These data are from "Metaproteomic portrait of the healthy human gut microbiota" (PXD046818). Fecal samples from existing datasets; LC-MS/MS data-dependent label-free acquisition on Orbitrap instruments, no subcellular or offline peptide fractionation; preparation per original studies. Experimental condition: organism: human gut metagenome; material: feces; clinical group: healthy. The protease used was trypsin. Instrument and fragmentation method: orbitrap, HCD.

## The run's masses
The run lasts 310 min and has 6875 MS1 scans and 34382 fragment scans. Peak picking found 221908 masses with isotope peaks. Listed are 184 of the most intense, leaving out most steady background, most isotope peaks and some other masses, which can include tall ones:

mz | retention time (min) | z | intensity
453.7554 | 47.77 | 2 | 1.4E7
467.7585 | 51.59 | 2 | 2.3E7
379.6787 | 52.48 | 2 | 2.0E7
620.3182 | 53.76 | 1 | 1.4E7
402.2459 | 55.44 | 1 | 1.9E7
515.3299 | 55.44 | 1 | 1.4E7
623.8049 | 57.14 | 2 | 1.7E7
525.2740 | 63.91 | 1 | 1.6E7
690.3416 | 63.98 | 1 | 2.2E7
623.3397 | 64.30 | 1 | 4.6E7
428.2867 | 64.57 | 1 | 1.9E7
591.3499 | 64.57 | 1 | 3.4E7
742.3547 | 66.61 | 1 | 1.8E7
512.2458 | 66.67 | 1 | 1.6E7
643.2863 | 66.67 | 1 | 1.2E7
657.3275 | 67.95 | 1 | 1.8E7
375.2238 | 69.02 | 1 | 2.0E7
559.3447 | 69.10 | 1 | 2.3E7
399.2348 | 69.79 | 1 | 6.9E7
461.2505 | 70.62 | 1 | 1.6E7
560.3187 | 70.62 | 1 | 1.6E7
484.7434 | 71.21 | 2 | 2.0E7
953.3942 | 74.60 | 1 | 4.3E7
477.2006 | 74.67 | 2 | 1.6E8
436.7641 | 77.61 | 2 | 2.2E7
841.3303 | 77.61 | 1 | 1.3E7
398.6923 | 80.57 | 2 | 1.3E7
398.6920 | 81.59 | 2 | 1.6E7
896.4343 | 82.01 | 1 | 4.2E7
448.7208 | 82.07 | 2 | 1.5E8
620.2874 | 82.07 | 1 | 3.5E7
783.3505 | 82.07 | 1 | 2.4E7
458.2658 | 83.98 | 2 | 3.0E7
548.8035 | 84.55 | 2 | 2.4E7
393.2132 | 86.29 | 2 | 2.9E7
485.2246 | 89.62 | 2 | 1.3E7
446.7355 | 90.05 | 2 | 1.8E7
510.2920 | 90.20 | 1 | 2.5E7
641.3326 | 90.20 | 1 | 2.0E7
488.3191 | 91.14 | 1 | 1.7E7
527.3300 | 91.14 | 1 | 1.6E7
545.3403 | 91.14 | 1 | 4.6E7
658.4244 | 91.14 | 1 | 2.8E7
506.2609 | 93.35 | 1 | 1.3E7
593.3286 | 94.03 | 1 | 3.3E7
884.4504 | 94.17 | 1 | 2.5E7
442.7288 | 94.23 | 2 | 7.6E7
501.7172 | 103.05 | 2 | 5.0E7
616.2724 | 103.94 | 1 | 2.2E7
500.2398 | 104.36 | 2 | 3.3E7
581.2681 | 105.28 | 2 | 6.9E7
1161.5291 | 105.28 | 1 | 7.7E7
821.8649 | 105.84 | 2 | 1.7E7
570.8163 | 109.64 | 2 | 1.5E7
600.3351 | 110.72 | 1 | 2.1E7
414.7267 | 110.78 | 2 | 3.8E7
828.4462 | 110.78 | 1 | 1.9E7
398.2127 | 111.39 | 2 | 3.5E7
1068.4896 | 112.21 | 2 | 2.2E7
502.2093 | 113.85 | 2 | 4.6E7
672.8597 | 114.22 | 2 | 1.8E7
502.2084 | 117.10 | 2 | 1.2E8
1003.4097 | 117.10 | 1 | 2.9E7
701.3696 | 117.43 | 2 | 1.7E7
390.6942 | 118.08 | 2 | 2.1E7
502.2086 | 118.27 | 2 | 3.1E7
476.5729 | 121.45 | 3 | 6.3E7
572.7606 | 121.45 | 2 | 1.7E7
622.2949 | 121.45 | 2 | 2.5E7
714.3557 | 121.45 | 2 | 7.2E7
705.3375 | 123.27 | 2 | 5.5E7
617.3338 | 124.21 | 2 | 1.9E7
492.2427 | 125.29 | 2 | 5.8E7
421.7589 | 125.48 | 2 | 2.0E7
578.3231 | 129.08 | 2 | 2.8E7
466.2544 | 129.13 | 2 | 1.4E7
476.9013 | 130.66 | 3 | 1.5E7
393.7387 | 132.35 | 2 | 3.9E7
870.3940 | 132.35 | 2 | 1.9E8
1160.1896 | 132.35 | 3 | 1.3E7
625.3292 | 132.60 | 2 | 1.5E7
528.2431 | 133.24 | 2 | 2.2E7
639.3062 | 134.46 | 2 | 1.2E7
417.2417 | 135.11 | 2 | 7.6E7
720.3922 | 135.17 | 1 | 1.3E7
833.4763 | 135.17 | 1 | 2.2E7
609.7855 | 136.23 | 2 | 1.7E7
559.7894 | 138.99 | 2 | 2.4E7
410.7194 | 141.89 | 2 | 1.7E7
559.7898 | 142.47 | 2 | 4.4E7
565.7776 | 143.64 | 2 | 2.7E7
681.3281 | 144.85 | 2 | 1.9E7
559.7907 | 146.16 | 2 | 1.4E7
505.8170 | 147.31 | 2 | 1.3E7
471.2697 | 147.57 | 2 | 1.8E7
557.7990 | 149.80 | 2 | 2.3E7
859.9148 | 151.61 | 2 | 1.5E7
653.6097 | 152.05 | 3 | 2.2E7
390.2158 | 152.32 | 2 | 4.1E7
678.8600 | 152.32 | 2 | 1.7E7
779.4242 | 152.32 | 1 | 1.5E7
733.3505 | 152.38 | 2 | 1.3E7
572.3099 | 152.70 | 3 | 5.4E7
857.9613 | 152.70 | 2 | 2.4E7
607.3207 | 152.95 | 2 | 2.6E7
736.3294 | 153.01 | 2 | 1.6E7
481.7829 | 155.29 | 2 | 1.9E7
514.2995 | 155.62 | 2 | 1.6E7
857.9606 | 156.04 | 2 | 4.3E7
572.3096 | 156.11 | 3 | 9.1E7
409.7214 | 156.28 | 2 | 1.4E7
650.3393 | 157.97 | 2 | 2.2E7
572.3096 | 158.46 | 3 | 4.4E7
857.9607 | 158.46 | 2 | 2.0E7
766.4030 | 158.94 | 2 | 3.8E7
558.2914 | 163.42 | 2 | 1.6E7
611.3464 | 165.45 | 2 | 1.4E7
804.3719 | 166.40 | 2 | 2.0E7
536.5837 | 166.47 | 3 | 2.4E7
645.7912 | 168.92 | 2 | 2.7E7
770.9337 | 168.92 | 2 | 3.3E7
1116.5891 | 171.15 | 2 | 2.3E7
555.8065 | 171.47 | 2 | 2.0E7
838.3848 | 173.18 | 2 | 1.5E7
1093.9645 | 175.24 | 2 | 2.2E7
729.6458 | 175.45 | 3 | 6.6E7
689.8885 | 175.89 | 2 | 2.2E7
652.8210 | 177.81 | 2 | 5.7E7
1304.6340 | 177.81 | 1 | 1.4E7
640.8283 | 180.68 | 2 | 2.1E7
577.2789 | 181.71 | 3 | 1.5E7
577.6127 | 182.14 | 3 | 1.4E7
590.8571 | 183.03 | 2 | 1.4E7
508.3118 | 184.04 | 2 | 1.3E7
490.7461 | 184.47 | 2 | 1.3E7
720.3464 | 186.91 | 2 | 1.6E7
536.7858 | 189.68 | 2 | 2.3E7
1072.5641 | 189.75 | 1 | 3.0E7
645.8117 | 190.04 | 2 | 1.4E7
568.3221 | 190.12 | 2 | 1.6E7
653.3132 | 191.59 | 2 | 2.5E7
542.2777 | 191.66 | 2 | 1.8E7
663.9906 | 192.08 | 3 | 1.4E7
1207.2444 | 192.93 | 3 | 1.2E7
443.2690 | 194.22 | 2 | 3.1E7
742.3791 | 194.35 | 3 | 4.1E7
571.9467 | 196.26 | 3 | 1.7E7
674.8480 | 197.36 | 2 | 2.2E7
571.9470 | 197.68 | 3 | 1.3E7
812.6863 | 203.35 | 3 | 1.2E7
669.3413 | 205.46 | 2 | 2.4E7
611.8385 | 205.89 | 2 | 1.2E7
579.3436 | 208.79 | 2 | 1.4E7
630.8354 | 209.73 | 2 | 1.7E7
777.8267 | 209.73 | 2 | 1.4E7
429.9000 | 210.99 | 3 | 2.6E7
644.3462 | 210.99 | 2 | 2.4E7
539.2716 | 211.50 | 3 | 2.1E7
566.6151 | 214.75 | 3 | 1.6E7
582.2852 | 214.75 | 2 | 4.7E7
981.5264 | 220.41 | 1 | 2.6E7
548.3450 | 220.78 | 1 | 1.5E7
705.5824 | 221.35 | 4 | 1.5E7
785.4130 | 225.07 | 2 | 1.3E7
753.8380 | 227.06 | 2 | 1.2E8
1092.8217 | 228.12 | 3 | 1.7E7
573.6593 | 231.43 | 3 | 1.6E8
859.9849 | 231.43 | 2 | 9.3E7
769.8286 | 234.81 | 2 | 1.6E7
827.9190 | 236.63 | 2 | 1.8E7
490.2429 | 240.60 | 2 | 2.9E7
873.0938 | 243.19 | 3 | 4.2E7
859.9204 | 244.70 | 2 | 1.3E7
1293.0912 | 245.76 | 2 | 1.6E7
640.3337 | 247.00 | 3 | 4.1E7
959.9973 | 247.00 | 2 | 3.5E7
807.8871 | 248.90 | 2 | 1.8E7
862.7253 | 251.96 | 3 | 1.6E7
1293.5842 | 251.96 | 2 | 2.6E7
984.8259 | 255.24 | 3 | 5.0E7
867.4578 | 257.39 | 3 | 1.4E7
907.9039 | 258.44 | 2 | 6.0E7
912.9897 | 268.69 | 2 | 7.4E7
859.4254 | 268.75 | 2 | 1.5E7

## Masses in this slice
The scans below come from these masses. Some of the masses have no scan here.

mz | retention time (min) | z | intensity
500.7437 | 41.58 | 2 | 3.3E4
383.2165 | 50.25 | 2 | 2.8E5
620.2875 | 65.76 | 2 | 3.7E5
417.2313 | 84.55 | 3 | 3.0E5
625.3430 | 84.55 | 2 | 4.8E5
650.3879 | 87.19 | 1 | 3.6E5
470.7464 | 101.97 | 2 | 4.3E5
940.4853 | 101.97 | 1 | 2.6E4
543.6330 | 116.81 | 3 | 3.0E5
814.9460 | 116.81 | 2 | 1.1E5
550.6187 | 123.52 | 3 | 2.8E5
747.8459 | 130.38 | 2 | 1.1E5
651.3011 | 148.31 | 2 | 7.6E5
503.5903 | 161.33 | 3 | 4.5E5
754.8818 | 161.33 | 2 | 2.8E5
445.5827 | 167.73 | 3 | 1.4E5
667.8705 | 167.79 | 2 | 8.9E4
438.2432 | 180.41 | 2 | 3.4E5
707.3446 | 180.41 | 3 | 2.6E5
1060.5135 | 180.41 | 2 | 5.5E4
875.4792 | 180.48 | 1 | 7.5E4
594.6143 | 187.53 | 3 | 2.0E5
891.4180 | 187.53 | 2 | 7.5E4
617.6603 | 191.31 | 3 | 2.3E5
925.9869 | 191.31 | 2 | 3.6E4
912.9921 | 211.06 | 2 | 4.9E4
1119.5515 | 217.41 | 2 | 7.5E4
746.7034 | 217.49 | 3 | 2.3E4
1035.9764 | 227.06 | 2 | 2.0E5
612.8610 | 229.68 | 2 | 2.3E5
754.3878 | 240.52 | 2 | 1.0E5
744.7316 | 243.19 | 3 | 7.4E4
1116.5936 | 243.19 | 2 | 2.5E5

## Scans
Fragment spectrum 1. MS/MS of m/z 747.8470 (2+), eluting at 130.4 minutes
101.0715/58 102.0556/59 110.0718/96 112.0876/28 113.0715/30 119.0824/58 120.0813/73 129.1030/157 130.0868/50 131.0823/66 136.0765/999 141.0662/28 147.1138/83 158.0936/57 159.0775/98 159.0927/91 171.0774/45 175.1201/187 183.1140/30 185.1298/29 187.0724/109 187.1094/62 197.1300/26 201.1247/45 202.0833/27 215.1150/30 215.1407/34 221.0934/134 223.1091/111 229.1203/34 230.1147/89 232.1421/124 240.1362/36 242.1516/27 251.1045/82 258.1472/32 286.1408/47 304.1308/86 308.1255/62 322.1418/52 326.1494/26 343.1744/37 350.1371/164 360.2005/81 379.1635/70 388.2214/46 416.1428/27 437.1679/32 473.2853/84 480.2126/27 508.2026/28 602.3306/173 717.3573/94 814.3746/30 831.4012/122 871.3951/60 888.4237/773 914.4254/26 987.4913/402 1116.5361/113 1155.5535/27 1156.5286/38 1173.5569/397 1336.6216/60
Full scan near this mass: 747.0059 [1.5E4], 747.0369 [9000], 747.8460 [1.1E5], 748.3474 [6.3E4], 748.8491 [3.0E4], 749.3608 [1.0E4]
Match: ASYGEVGNDELQGR (prob. 99%)
Peaks accounted for:
101.0715	Imm-Q
102.0556	Imm-E
112.0876	Imm-R-NH3
131.0823	a_2
136.0765	Imm-Y
141.0662	b_2-H2O
158.0936	y_1-NH3
159.0775	b_2
175.1201	y_1
187.0724	internal GE
201.1247	internal EV-CO
215.1150	y_2-NH3
221.0934	internal YG
223.1091	internal SY-CO
229.1203	internal EV
232.1421	y_2
242.1516	internal LQ
251.1045	internal SY
286.1408	internal GEV
304.1308	b_3-H2O
308.1255	internal SYG
322.1418	b_3
343.1744	y_3-NH3
350.1371	internal YGE
360.2005	y_3
379.1635	b_4
416.1428	internal GNDE
437.1679	internal SYGE
473.2853	y_4
480.2126	a_5
508.2026	b_5
602.3306	y_5
717.3573	y_6
814.3746	y_7-NH3
831.4012	y_7
871.3951	y_8-NH3
888.4237	y_8
987.4913	y_9
1116.5361	y_10
1155.5535	y_11-H2O
1156.5286	y_11-NH3
1173.5569	y_11
1336.6216	y_12

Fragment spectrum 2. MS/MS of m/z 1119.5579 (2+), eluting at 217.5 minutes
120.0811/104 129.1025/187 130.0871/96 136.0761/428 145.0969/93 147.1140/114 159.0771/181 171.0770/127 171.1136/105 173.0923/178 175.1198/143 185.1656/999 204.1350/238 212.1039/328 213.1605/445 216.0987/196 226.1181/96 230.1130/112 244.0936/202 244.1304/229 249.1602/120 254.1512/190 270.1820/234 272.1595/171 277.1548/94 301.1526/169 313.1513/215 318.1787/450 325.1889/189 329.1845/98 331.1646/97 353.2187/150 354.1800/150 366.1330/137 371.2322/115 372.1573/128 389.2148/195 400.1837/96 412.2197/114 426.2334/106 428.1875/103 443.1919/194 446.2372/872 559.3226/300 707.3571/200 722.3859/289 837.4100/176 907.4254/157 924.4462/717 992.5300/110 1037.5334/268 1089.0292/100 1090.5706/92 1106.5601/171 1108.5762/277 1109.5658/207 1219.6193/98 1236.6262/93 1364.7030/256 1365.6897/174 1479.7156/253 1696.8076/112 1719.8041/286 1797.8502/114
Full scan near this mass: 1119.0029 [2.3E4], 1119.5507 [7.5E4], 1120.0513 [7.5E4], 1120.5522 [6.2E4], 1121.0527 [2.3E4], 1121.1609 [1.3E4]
Match: VIGTATSEN[Deamidated]GAQAISDYLGANGK (prob. 90%) or VIGTATSENGAQAISDYLGANGK selected as M+1 (prob. 5%)
Either deamidation, or the instrument picked a heavier isotope.
Peaks accounted for, assuming the first:
129.1025	y_1-H2O
130.0871	y_1-NH3
136.0761	Imm-Y
145.0969	internal TA-CO
147.1140	y_1
159.0771	internal GT
171.1136	internal IG
173.0923	internal TA
185.1656	a_2
204.1350	y_2
212.1039	internal GTA-H2O
213.1605	b_2
230.1130	internal GTA
244.0936	internal N[Deamidated]GA
249.1602	internal YL-CO
254.1512	internal IGT-H2O
270.1820	b_3
272.1595	internal IGT
277.1548	internal YL
301.1526	y_3-NH3
318.1787	y_3
331.1646	internal GTAT
353.2187	b_4-H2O
366.1330	internal SDY
371.2322	b_4
389.2148	y_4
446.2372	y_5
559.3226	y_6
722.3859	y_7
837.4100	y_8
907.4254	y_9-NH3
924.4462	y_9
1037.5334	y_10
1108.5762	y_11
1236.6262	y_12
1479.7156	y_15

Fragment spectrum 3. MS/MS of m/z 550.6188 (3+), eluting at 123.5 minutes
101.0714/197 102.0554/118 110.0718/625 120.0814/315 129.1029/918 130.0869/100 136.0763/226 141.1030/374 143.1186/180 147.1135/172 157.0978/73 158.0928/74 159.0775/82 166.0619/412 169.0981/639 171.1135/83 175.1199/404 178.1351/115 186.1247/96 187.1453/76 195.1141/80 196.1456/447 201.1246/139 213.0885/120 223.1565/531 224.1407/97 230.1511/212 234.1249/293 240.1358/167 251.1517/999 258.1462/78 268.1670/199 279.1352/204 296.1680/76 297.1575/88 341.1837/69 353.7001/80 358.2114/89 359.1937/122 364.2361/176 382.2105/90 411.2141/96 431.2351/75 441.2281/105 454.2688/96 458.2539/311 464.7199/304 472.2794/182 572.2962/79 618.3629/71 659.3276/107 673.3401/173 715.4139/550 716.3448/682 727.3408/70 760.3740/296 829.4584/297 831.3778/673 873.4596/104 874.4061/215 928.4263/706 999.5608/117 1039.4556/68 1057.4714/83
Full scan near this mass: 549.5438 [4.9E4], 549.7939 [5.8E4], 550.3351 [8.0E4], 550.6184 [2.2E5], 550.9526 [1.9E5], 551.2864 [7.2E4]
Match: no reliable match

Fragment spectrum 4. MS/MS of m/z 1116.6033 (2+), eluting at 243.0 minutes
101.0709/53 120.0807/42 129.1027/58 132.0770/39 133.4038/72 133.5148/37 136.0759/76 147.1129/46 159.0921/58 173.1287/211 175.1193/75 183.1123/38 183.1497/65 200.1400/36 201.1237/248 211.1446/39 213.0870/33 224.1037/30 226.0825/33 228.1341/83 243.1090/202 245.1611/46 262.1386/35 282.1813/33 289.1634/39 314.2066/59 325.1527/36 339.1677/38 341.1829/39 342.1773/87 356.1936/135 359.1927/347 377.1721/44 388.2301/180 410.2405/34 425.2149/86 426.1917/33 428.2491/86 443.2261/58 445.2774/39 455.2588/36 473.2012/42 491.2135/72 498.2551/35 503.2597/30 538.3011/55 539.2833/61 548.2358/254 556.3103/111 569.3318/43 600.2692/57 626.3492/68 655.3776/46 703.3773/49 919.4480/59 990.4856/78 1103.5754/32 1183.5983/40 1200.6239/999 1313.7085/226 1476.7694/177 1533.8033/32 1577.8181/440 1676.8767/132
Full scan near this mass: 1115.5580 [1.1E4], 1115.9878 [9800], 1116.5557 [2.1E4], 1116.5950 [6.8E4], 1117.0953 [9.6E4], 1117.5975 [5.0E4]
Match: TVINQVTYLPIASEVTDVNR (prob. 99%)
Peaks accounted for:
101.0709	Imm-Q
136.0759	Imm-Y
173.1287	a_2
175.1193	y_1
183.1123	b_2-H2O
183.1497	internal LP-CO
200.1400	internal IN-CO
201.1237	b_2
211.1446	internal LP
228.1341	internal IN
243.1090	internal NQ
282.1813	internal PIA
289.1634	y_2
314.2066	b_3
342.1773	internal NQV
356.1936	internal INQ
388.2301	y_3
410.2405	b_4-H2O
428.2491	b_4
443.2261	internal NQVT
455.2588	internal VINQ
498.2551	internal PIASE
503.2597	y_4
538.3011	b_5-H2O
539.2833	b_5-NH3
556.3103	b_5
655.3776	b_6
703.3773	y_6
919.4480	y_8
990.4856	y_9
1103.5754	y_10
1183.5983	y_11-NH3
1200.6239	y_11
1313.7085	y_12
1476.7694	y_13
1577.8181	y_14
1676.8767	y_15

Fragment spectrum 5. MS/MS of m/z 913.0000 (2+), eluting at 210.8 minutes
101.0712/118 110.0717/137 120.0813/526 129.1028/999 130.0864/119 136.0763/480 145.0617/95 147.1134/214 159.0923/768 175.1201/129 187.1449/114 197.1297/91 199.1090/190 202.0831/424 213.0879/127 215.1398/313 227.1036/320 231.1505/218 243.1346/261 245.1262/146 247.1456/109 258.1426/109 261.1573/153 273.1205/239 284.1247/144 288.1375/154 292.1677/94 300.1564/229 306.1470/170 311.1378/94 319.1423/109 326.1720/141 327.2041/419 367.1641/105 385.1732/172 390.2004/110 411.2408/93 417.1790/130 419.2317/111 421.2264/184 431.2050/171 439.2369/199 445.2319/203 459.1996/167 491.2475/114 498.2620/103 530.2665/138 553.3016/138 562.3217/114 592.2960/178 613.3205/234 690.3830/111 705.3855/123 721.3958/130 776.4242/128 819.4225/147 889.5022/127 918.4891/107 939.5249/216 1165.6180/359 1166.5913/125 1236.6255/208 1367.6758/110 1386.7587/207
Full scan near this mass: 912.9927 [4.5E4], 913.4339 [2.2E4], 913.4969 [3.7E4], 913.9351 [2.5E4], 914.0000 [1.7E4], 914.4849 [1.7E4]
Match: KYFPDATILALTTNEK (prob. 90%)
Peaks accounted for:
120.0813	Imm-F
129.1028	y_1-H2O
130.0864	y_1-NH3
136.0763	Imm-Y
147.1134	y_1
258.1426	y_2-H2O
284.1247	internal PDA
292.1677	b_2
385.1732	internal PDAT
390.2004	y_3
411.2408	a_3
421.2264	b_3-H2O
439.2369	b_3
491.2475	y_4
498.2620	internal PDATI
592.2960	y_5
705.3855	y_6
776.4242	y_7
889.5022	y_8
918.4891	b_8-H2O
1386.7587	y_13

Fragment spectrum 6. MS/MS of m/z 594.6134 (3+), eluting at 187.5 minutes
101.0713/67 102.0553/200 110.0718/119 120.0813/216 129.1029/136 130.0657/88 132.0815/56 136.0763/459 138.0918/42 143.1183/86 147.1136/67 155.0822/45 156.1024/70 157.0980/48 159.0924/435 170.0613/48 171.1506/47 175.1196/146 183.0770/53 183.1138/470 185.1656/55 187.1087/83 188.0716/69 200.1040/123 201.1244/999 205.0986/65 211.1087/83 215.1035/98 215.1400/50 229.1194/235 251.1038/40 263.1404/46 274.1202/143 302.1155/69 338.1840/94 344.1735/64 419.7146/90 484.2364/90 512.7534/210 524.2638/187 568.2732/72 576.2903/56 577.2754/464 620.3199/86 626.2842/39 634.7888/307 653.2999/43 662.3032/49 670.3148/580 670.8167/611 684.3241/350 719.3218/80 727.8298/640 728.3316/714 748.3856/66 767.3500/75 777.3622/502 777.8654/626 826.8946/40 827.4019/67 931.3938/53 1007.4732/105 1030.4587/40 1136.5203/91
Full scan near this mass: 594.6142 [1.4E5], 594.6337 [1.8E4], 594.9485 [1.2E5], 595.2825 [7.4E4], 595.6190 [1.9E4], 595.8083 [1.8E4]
Match: EVVDWETRNEYRW (prob. 99%)
Peaks accounted for:
102.0553	a_1
136.0763	Imm-Y
159.0924	Imm-W
187.1087	internal VD-CO
201.1244	a_2
205.0986	y_1
211.1087	b_2-H2O
215.1035	internal VD
229.1194	b_2
274.1202	internal DW-CO
302.1155	internal DW
344.1735	y_2-NH3
512.7534	y_7++
524.2638	y_3
568.2732	y_8-H2O++
577.2754	y_8++
653.2999	y_4
670.3148	y_9++
670.8167	y_9++ 13C
719.3218	y_10-NH3++
727.8298	y_10++
728.3316	y_10++ 13C
767.3500	y_5
777.3622	y_11++
777.8654	y_11++ 13C
826.8946	y_12++
827.4019	y_12++ 13C
1007.4732	y_7-NH3
1136.5203	y_8-NH3

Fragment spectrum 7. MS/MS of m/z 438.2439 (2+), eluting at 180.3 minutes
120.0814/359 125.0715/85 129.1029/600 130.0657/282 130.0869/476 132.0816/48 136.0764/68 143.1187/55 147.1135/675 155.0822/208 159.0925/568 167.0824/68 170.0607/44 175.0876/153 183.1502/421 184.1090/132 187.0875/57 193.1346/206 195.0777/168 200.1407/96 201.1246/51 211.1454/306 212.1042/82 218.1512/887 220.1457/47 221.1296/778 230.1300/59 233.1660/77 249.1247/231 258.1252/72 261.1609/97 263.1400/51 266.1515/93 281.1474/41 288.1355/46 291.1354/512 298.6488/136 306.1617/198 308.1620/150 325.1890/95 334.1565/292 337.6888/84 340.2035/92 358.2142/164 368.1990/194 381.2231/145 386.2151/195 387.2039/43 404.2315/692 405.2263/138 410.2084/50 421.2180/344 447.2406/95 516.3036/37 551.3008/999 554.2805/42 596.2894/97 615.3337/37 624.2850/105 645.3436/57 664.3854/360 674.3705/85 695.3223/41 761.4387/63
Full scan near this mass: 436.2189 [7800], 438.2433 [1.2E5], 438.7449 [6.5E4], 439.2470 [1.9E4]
Match: NPLFWAK (prob. 99%)
Peaks accounted for:
120.0814	Imm-F
129.1029	y_1-H2O
130.0869	y_1-NH3
147.1135	y_1
159.0925	Imm-W
183.1502	internal PL-CO
184.1090	a_2
195.0777	b_2-NH3
200.1407	y_2-H2O
201.1246	y_2-NH3
211.1454	internal PL
212.1042	b_2
218.1512	y_2
230.1300	internal WA-CO
233.1660	internal LF-CO
258.1252	internal WA
261.1609	internal LF
306.1617	internal FW-CO
308.1620	b_3-NH3
325.1890	b_3
334.1565	internal FW
358.2142	internal PLF
381.2231	y_6++
387.2039	y_3-NH3
404.2315	y_3
447.2406	internal LFW
551.3008	y_4
615.3337	internal PLFWA
664.3854	y_5
761.4387	y_6

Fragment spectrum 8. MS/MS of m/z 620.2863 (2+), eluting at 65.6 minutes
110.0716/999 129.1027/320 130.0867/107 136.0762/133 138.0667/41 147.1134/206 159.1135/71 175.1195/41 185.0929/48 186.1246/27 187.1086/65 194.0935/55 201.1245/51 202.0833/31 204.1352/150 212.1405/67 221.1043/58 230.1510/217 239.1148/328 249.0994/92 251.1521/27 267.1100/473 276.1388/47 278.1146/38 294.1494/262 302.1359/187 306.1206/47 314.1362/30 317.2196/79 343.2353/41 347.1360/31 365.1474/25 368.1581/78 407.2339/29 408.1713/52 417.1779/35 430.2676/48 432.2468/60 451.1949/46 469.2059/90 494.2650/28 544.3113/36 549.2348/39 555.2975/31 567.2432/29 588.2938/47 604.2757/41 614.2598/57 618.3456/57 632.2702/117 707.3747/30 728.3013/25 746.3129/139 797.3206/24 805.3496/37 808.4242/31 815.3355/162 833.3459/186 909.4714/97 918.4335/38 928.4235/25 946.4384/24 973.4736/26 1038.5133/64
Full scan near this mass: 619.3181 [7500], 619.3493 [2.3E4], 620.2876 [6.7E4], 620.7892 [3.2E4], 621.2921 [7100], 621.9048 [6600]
Match: no peptide assigned

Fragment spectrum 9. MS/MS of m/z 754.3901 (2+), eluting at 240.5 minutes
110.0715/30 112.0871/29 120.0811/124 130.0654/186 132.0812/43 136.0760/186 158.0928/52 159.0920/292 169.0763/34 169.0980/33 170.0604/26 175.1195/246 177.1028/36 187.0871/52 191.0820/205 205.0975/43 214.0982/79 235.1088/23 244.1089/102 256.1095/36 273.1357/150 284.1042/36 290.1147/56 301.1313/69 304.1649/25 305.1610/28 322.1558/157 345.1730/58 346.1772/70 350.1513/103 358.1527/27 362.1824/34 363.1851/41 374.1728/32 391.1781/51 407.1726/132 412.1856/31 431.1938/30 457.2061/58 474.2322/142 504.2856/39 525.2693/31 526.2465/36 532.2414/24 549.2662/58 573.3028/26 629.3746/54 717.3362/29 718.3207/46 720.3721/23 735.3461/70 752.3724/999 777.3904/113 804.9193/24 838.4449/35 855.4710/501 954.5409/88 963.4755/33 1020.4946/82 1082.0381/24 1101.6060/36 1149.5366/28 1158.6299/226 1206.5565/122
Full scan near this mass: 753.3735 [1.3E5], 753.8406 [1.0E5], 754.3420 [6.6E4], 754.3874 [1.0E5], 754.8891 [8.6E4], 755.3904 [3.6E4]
Match: YWGFVPEANLVGR (prob. 98%)
Peaks accounted for:
112.0871	Imm-R-NH3
120.0811	Imm-F
136.0760	Imm-Y
158.0928	y_1-NH3
159.0920	Imm-W
175.1195	y_1
304.1649	internal GFV
322.1558	a_2
350.1513	b_2
391.1781	internal WGF
407.1726	b_3
412.1856	internal PEAN
525.2693	internal PEANL
629.3746	y_6
838.4449	y_8-NH3
855.4710	y_8
954.5409	y_9
1101.6060	y_10
1158.6299	y_11

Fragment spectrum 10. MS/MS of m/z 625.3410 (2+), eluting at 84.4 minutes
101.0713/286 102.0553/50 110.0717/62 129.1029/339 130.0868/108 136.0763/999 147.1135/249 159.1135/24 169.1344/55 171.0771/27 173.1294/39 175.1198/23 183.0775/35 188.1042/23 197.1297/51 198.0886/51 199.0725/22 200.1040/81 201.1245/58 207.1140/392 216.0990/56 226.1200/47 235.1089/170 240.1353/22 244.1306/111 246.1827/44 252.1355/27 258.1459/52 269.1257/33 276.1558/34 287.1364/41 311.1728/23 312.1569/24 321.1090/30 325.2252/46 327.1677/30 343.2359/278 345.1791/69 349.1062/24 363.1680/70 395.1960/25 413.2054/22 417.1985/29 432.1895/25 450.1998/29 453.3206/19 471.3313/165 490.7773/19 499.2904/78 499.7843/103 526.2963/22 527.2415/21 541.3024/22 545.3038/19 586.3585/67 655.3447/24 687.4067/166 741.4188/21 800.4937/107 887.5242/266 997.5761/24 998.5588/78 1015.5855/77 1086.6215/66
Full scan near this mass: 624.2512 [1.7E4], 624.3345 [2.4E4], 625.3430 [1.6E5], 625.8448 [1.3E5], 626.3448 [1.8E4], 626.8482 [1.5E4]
Match: YAQSLTDKPVK (prob. 99%)
Peaks accounted for:
101.0713	Imm-Q
129.1029	y_1-H2O
130.0868	y_1-NH3
136.0763	Imm-Y
147.1135	y_1
169.1344	internal PV-CO
173.1294	internal SL-CO
188.1042	internal QS-CO
197.1297	internal PV
198.0886	internal QS-H2O
200.1040	internal AQ
201.1245	internal SL
207.1140	a_2
216.0990	internal QS
235.1089	b_2
244.1306	internal DK
246.1827	y_2
269.1257	internal AQS-H2O
287.1364	internal AQS
325.2252	y_3-H2O
327.1677	internal TDK-H2O
343.2359	y_3
345.1791	internal TDK
363.1680	b_3
417.1985	internal SLTD
432.1895	b_4-H2O
450.1998	b_4
453.3206	y_4-H2O
471.3313	y_4
499.2904	y_9-H2O++
499.7843	y_9-NH3++
586.3585	y_5
687.4067	y_6
800.4937	y_7
887.5242	y_8
997.5761	y_9-H2O
998.5588	y_9-NH3
1015.5855	y_9
1086.6215	y_10

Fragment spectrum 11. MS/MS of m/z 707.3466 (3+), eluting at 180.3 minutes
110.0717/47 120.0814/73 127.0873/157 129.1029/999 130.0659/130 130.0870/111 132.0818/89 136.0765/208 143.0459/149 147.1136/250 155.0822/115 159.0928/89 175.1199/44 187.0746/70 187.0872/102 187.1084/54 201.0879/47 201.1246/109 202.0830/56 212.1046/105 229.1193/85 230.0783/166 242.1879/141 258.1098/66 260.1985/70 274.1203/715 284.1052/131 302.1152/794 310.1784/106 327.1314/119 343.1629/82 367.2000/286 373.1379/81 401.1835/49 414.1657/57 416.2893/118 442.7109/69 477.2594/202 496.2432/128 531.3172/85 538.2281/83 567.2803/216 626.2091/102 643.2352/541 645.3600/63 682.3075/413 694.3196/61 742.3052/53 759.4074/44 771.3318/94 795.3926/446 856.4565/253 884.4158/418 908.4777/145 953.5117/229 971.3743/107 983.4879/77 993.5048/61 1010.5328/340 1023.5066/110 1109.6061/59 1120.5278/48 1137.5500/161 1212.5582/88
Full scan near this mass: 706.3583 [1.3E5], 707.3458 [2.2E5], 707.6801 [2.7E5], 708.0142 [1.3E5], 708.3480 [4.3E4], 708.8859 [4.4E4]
Match: IKPNDSNDVNDLLDAEGYK (prob. 99%)
Peaks accounted for:
129.1029	y_1-H2O
130.0870	y_1-NH3
136.0765	Imm-Y
147.1136	y_1
242.1879	b_2
258.1098	internal AEG
310.1784	y_2
327.1314	internal PND
343.1629	internal NDL
367.2000	y_3
373.1379	internal DAEG
414.1657	internal PNDS
442.7109	b_8++
496.2432	y_4
567.2803	y_5
643.2352	internal PNDSND
682.3075	y_6
795.3926	y_7
884.4158	b_8
908.4777	y_8
983.4879	b_9
1023.5066	y_9
1120.5278	y_10-NH3
1137.5500	y_10
1212.5582	b_11

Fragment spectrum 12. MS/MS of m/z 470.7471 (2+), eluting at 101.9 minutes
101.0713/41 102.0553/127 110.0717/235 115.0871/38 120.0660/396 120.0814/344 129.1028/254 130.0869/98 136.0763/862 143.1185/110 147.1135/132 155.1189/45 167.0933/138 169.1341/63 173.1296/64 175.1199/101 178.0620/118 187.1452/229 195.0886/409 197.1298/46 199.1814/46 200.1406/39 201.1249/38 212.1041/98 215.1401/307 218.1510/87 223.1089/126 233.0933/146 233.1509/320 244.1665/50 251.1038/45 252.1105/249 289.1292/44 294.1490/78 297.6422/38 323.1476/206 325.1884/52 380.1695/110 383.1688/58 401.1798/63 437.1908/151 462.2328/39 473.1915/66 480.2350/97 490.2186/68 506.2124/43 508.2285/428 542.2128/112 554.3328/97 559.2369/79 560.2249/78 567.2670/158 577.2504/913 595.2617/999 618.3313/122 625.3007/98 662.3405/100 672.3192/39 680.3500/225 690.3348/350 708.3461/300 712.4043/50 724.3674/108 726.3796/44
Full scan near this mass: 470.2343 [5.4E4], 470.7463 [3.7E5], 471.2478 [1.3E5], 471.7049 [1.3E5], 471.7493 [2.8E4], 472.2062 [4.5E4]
Match: GHGAGGASILT (prob. 99%)
Peaks accounted for:
102.0553	y_1-H2O
110.0717	Imm-H
120.0660	y_1
167.0933	a_2
173.1296	internal SI-CO
195.0886	b_2
201.1249	internal SI
215.1401	y_2-H2O
233.1509	y_2
252.1105	b_3
289.1292	b_8-H2O++
323.1476	b_4
380.1695	b_5
437.1908	b_6
462.2328	precursor-NH3++
480.2350	a_7
490.2186	b_7-H2O
508.2285	b_7
567.2670	a_8
577.2504	b_8-H2O
595.2617	b_8
680.3500	a_9
690.3348	b_9-H2O
708.3461	b_9

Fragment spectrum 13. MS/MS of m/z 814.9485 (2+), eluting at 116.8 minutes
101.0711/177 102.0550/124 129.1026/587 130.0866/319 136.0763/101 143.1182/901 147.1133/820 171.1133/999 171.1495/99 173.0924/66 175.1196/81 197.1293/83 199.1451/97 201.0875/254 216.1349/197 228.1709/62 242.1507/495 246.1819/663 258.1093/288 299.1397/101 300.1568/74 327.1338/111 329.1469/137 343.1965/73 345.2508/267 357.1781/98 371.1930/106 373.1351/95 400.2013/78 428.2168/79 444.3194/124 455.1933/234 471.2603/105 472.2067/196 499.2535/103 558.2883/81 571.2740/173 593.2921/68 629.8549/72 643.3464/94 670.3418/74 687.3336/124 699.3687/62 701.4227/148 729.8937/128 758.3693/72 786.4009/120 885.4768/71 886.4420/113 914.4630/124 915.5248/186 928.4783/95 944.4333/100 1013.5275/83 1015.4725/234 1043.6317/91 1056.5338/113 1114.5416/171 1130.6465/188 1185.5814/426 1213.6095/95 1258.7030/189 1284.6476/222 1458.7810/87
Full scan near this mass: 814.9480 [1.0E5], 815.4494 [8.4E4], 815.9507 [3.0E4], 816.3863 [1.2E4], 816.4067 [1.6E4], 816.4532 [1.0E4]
Match: AVAEGASKVDGAEVVVK (prob. 99%)
Peaks accounted for:
102.0550	Imm-E
129.1026	y_1-H2O
130.0866	y_1-NH3
143.1182	a_2
147.1133	y_1
171.1133	b_2
171.1495	internal VV-CO
173.0924	internal AE-CO
199.1451	internal VV
201.0875	internal AE
216.1349	internal SK
228.1709	y_2-H2O
242.1507	b_3
246.1819	y_2
258.1093	internal AEG
300.1568	internal VAE
329.1469	internal AEGA
343.1965	a_4
345.2508	y_3
357.1781	internal VAEG
371.1930	b_4
373.1351	internal DGAE
428.2168	b_5
444.3194	y_4
471.2603	a_6
499.2535	b_6
593.2921	b_13++
629.8549	y_13++
701.4227	y_7
729.8937	y_15++
915.5248	y_9
928.4783	b_10
1056.5338	b_12
1130.6465	y_11
1185.5814	b_13
1258.7030	y_13
1284.6476	b_14
1458.7810	y_15

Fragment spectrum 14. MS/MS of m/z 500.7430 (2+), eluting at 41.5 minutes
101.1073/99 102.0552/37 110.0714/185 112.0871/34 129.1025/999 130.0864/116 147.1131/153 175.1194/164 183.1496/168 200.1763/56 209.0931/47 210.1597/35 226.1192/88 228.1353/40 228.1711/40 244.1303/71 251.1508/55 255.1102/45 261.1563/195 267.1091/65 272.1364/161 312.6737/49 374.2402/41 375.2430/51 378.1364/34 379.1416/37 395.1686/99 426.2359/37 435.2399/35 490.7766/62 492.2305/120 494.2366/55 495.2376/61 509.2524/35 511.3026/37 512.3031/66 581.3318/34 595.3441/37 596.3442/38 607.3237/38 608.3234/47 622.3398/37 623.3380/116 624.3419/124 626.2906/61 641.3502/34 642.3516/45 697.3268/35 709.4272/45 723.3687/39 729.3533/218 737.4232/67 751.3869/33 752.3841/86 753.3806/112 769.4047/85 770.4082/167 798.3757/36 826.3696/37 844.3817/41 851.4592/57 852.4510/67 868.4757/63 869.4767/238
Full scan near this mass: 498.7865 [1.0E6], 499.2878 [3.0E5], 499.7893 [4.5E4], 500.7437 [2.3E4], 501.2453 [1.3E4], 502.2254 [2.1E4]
Match: RDPQEAER (prob. 99%)
Peaks accounted for:
102.0552	Imm-E
112.0871	Imm-R-NH3
175.1194	y_1
255.1102	b_2-NH3
272.1364	b_2
492.2305	precursor-NH3++
626.2906	b_5
697.3268	b_6
729.3533	y_6
798.3757	a_7
826.3696	b_7
844.3817	y_7

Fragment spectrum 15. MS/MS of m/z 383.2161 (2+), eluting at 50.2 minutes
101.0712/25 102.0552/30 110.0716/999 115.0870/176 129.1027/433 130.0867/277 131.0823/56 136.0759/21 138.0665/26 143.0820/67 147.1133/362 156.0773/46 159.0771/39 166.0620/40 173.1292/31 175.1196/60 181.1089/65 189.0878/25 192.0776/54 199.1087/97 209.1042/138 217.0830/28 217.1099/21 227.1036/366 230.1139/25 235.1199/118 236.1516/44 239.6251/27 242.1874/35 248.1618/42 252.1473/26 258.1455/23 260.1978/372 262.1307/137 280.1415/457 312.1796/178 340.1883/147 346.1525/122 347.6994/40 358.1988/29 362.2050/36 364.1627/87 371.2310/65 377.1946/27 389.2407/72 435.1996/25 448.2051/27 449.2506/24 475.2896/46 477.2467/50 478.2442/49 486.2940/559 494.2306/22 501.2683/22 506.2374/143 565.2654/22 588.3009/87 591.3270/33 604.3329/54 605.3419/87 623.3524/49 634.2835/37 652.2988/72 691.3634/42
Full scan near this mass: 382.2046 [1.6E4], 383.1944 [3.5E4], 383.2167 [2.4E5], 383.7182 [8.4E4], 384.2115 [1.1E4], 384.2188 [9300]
Match: HPEAALK (prob. 20%) or HPEALAK (prob. 5%)
These differ by one swap of neighbours.
Peaks accounted for, assuming the first:
102.0552	Imm-E
110.0716	Imm-H
129.1027	y_1-H2O
130.0867	y_1-NH3
147.1133	y_1
217.1099	b_2-H2O
235.1199	b_2
242.1874	y_2-H2O
260.1978	y_2
346.1525	b_3-H2O
364.1627	b_3
435.1996	b_4
478.2442	a_5
506.2374	b_5

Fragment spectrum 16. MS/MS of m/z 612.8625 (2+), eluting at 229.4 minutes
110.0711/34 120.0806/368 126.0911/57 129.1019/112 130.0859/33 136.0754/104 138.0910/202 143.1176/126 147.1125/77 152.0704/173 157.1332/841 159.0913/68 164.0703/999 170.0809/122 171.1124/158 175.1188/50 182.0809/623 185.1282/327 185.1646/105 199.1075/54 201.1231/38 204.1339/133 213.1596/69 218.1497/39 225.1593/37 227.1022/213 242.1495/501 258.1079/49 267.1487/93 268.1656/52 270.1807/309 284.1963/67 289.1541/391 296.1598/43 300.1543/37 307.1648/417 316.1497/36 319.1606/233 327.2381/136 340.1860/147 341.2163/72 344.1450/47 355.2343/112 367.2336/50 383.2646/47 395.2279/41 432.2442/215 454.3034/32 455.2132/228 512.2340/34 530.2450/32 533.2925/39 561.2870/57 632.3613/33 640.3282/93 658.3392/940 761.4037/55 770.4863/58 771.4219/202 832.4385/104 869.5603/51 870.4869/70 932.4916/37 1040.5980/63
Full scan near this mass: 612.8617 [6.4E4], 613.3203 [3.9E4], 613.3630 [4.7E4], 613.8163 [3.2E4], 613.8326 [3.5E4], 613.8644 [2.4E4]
Match: AIGLVIPELS[Formyl]GK (prob. 90%)
Peaks accounted for:
129.1019	y_1-H2O
130.0859	y_1-NH3
147.1125	y_1
157.1332	a_2
185.1282	b_2
204.1339	y_2
242.1495	b_3
270.1807	internal GLV
284.1963	internal IGL
319.1606	y_3
327.2381	a_4
340.1860	internal IPE
355.2343	b_4
383.2646	internal IGLV
432.2442	y_4
454.3034	b_5
455.2132	internal PELS[Formyl]
512.2340	internal PELS[Formyl]G
561.2870	y_5
640.3282	y_6-H2O
658.3392	y_6
771.4219	y_7
870.4869	y_8
1040.5980	y_10

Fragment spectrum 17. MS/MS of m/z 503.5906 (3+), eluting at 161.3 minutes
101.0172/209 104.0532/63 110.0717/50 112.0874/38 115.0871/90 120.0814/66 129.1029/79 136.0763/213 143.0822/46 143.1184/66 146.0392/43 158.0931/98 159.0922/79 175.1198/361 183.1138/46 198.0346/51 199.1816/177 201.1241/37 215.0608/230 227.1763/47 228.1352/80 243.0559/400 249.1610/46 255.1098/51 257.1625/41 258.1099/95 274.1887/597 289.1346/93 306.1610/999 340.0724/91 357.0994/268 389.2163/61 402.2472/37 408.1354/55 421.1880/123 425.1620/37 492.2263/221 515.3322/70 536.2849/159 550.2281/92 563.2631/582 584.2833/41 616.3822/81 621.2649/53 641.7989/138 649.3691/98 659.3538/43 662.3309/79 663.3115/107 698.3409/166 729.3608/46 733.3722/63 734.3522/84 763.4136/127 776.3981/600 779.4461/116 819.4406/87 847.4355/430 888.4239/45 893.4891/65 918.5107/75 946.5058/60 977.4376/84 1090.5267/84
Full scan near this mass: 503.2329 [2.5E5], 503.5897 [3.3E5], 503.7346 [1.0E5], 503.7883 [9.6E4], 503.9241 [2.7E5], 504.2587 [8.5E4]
Match: LLDRYDAVAADMR (prob. 99%)
Peaks accounted for:
104.0532	Imm-M
112.0874	Imm-R-NH3
115.0871	internal AA-CO
136.0763	Imm-Y
143.0822	internal AA
158.0931	y_1-NH3
175.1198	y_1
199.1816	a_2
227.1763	b_2
258.1099	internal AAD
289.1346	y_2-NH3
306.1610	y_2
421.1880	y_3
492.2263	y_4
536.2849	b_10-NH3++
550.2281	internal DRYD
563.2631	y_5
584.2833	y_10++
641.7989	y_11++
662.3309	y_6
698.3409	y_12++
733.3722	y_7
776.3981	b_6
819.4406	a_7
847.4355	b_7
918.5107	a_8
946.5058	b_8

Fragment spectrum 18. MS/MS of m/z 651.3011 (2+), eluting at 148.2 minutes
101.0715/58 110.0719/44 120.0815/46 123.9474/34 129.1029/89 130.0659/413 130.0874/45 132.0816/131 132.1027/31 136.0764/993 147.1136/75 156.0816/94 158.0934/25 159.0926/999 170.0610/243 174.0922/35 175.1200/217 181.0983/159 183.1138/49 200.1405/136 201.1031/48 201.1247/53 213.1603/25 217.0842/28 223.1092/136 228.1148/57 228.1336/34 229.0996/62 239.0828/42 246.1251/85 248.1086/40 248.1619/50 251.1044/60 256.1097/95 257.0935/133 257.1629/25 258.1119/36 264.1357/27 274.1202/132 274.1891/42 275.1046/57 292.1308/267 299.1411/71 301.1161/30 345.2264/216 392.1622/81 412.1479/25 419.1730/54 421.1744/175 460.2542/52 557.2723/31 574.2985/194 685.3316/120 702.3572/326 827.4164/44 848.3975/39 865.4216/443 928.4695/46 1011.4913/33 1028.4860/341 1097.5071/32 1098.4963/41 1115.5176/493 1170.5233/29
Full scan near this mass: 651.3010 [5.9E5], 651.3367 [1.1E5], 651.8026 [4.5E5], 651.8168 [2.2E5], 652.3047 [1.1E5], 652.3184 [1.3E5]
Match: WSYYQNDAVR (prob. 99%)
Peaks accounted for:
101.0715	Imm-Q
136.0764	Imm-Y
158.0934	y_1-NH3
159.0926	Imm-W
175.1200	y_1
223.1092	internal SY-CO
246.1251	a_2
251.1044	internal SY
256.1097	b_2-H2O
257.1629	y_2-NH3
264.1357	internal YQ-CO
274.1202	b_2
274.1891	y_2
292.1308	internal YQ
301.1161	internal NDA
345.2264	y_3
419.1730	b_3-H2O
460.2542	y_4
557.2723	y_5-NH3
574.2985	y_5
685.3316	y_6-NH3
702.3572	y_6
848.3975	y_7-NH3
865.4216	y_7
1028.4860	y_8
1097.5071	y_9-H2O
1098.4963	y_9-NH3
1115.5176	y_9

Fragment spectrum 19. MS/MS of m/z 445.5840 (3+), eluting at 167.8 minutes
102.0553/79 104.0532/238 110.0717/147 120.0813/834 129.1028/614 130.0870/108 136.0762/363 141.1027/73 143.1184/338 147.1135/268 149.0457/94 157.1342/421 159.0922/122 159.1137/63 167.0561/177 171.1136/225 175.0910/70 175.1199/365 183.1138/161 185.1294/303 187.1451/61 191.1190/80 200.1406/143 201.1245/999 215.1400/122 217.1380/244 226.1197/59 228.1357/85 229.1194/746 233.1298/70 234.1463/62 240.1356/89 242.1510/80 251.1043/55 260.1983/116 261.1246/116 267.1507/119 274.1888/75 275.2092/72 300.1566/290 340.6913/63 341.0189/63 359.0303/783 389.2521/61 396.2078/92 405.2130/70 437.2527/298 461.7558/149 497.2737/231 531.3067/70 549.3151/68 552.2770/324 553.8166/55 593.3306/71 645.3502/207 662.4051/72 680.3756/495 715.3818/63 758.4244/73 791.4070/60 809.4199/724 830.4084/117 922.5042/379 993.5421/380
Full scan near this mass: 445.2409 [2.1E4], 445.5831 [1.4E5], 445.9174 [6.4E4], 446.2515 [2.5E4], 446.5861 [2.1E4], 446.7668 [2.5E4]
Match: LDLALEKDYVR (prob. 99%)
Peaks accounted for:
102.0553	Imm-E
136.0762	Imm-Y
157.1342	internal LA-CO
175.1199	y_1
185.1294	internal LA
201.1245	a_2
229.1194	b_2
274.1888	y_2
300.1566	internal DLA
340.6913	y_5++
396.2078	y_6-H2O++
405.2130	y_6++
437.2527	y_3
461.7558	y_7++
497.2737	y_8++
552.2770	y_4
553.8166	y_9++
680.3756	y_5
791.4070	y_6-H2O
809.4199	y_6
922.5042	y_7
993.5421	y_8

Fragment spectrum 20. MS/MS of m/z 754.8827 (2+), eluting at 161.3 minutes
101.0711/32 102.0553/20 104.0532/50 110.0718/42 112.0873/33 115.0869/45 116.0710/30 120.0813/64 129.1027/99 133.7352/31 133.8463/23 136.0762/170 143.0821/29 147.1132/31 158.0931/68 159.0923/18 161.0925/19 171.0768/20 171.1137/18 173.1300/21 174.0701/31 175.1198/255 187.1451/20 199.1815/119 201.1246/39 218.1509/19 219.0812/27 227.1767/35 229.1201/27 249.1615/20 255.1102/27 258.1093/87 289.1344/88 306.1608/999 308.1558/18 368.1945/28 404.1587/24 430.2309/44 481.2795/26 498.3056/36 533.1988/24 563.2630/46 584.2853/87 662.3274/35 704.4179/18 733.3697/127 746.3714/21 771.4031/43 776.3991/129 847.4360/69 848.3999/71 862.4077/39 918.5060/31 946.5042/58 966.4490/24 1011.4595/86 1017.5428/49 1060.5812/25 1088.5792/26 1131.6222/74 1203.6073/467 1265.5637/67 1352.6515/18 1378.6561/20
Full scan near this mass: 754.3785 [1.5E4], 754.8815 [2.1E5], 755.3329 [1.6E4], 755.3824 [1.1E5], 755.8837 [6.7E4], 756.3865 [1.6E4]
Same neutral mass as scan 17, at another charge and at about the same time. Shared peaks include scan 17's b_7, b_8, y_1, y_2, y_5, y_6, y_7 and y_10++.
Match: LLDRYDAVAADMR (prob. 99%)
Peaks accounted for:
104.0532	Imm-M
112.0873	Imm-R-NH3
115.0869	internal AA-CO
136.0762	Imm-Y
143.0821	internal AA
158.0931	y_1-NH3
171.1137	internal AV
175.1198	y_1
199.1815	a_2
201.1246	internal LD-CO
227.1767	b_2
229.1201	internal LD
258.1093	internal AAD
289.1344	y_2-NH3
306.1608	y_2
404.1587	y_3-NH3
481.2795	b_4-NH3
498.3056	b_4
563.2630	y_5
584.2853	y_10++
662.3274	y_6
733.3697	y_7
746.3714	precursor-NH3++
776.3991	b_6
847.4360	b_7
848.3999	y_8
918.5060	a_8
946.5042	b_8
1011.4595	y_9
1017.5428	b_9
1060.5812	a_10
1088.5792	b_10
1203.6073	b_11
1265.5637	y_11-NH3
1378.6561	y_12-NH3

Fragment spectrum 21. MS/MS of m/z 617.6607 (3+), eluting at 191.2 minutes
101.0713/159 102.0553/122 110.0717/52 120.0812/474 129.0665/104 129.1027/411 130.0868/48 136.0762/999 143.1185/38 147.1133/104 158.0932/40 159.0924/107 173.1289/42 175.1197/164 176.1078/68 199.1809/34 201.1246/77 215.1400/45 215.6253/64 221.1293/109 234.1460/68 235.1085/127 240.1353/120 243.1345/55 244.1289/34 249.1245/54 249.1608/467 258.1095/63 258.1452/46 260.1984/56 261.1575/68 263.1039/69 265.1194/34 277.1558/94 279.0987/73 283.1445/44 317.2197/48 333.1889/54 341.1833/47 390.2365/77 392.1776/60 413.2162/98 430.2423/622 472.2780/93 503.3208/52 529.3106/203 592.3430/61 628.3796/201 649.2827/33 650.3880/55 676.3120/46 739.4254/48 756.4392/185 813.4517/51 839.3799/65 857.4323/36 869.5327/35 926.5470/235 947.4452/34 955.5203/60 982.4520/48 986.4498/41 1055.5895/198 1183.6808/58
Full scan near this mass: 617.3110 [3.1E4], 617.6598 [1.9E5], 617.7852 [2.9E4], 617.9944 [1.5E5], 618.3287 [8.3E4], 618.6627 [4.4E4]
Match: LYDFEKEGIQVVPSAR (prob. 99%)
Peaks accounted for:
101.0713	Imm-Q
102.0553	Imm-E
120.0812	Imm-F
136.0762	Imm-Y
158.0932	y_1-NH3
175.1197	y_1
215.6253	y_4++
235.1085	internal DF-CO
240.1353	internal EK-H2O
249.1608	a_2
258.1452	internal EK
263.1039	internal DF
277.1558	b_2
279.0987	internal YD
333.1889	y_3
413.2162	y_4-NH3
430.2423	y_4
529.3106	y_5
592.3430	y_11++
628.3796	y_6
756.4392	y_7
926.5470	y_9
982.4520	b_8
1055.5895	y_10
1183.6808	y_11

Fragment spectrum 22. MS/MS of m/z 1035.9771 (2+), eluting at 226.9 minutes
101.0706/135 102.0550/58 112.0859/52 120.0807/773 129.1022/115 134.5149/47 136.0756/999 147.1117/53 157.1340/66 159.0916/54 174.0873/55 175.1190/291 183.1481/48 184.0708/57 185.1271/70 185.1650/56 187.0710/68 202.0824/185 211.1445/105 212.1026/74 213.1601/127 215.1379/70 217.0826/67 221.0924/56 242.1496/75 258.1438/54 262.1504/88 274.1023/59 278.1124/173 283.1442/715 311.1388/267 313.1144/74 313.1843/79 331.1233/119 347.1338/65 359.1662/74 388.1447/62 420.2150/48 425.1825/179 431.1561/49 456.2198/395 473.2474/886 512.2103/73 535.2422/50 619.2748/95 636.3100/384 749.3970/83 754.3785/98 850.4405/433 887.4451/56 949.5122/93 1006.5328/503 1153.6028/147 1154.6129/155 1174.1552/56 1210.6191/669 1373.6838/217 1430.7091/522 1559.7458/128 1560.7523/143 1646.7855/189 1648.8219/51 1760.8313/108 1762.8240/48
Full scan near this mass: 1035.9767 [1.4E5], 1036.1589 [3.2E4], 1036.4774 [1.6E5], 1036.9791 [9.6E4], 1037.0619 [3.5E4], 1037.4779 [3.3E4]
Match: FYNSEGYGFGVTLYPNSR (prob. 99%)
Peaks accounted for:
102.0550	Imm-E
112.0859	Imm-R-NH3
120.0807	Imm-F
136.0756	Imm-Y
174.0873	internal NS-CO
175.1190	y_1
184.0708	internal NS-H2O
187.0710	internal EG
202.0824	internal NS
212.1026	internal PN
215.1379	internal TL
217.0826	internal SE
221.0924	internal GY
258.1438	internal GVT
262.1504	y_2
274.1023	internal SEG
278.1124	internal YN
283.1442	a_2
311.1388	b_2
313.1144	internal NSE-H2O
331.1233	internal NSE
359.1662	y_3-NH3
388.1447	internal NSEG
425.1825	b_3
456.2198	y_4-NH3
473.2474	y_4
512.2103	b_4
636.3100	y_5
749.3970	y_6
850.4405	y_7
949.5122	y_8
1006.5328	y_9
1153.6028	y_10
1154.6129	y_10 13C
1210.6191	y_11
1373.6838	y_12
1430.7091	y_13
1559.7458	y_14
1560.7523	y_14 13C
1646.7855	y_15
1760.8313	y_16

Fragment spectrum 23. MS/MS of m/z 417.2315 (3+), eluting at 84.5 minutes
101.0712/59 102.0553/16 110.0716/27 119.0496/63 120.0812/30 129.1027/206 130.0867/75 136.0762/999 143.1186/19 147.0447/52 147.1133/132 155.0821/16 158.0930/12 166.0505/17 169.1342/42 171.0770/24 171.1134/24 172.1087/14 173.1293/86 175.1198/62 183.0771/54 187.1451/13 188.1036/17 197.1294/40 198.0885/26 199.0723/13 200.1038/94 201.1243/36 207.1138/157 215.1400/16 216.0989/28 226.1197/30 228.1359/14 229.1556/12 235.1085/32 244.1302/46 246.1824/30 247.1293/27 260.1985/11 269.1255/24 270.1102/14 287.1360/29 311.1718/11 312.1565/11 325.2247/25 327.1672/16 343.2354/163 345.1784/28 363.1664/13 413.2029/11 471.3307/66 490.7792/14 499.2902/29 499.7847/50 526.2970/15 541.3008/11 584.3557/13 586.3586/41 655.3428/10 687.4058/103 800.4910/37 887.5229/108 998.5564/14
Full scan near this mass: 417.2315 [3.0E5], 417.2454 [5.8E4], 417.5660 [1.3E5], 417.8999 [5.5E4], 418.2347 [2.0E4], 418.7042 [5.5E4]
The same neutral mass as scan 10, in a different charge state and at about the same time. The peaks in common include scan 10's y_1, y_2, y_3, y_4, y_5, y_6, y_7 and y_8.
Match: YAQSLTDKPVK (prob. 99%)
Peaks accounted for:
101.0712	Imm-Q
129.1027	y_1-H2O
130.0867	y_1-NH3
136.0762	Imm-Y
147.1133	y_1
169.1342	internal PV-CO
172.1087	internal AQ-CO
173.1293	internal SL-CO
187.1451	internal LT-CO
188.1036	internal QS-CO
197.1294	internal PV
198.0885	internal QS-H2O
200.1038	internal AQ
201.1243	internal SL
207.1138	a_2
215.1400	internal LT
216.0989	internal QS
229.1556	y_2-NH3
235.1085	b_2
244.1302	internal DK
246.1824	y_2
269.1255	internal AQS-H2O
287.1360	internal AQS
325.2247	y_3-H2O
327.1672	internal TDK-H2O
343.2354	y_3
345.1784	internal TDK
363.1664	b_3
471.3307	y_4
499.2902	y_9-H2O++
499.7847	y_9-NH3++
586.3586	y_5
687.4058	y_6
800.4910	y_7
887.5229	y_8
998.5564	y_9-NH3

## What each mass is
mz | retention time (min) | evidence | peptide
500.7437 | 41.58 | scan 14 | RDPQEAER
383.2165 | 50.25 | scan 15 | HPEAALK (only a guess)
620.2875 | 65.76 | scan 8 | unknown
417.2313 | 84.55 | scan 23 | YAQSLTDKPVK
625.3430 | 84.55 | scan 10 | YAQSLTDKPVK
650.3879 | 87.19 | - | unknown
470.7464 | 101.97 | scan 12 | GHGAGGASILT
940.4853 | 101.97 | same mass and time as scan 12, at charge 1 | GHGAGGASILT
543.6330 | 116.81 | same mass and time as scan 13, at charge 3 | AVAEGASKVDGAEVVVK
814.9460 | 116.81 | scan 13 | AVAEGASKVDGAEVVVK
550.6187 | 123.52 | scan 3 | unknown
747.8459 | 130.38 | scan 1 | ASYGEVGNDELQGR
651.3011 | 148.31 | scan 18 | WSYYQNDAVR
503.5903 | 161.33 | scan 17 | LLDRYDAVAADMR
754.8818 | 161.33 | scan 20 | LLDRYDAVAADMR
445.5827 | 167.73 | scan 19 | LDLALEKDYVR
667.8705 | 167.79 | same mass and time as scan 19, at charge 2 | LDLALEKDYVR
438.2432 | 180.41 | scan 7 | NPLFWAK
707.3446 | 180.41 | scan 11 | IKPNDSNDVNDLLDAEGYK
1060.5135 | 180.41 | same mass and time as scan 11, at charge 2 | IKPNDSNDVNDLLDAEGYK
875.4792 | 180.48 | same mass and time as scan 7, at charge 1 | NPLFWAK
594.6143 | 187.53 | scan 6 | EVVDWETRNEYRW
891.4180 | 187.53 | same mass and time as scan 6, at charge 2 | EVVDWETRNEYRW
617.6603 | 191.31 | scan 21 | LYDFEKEGIQVVPSAR
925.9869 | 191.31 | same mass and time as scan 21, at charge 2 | LYDFEKEGIQVVPSAR
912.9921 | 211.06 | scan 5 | KYFPDATILALTTNEK
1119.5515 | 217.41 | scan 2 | VIGTATSEN[Deamidated]GAQAISDYLGANGK
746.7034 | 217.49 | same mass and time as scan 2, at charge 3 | VIGTATSEN[Deamidated]GAQAISDYLGANGK
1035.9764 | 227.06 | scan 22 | FYNSEGYGFGVTLYPNSR
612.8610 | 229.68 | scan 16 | AIGLVIPELS[Formyl]GK
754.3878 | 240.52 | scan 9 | YWGFVPEANLVGR
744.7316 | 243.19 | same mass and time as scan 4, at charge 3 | TVINQVTYLPIASEVTDVNR
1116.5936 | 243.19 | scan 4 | TVINQVTYLPIASEVTDVNR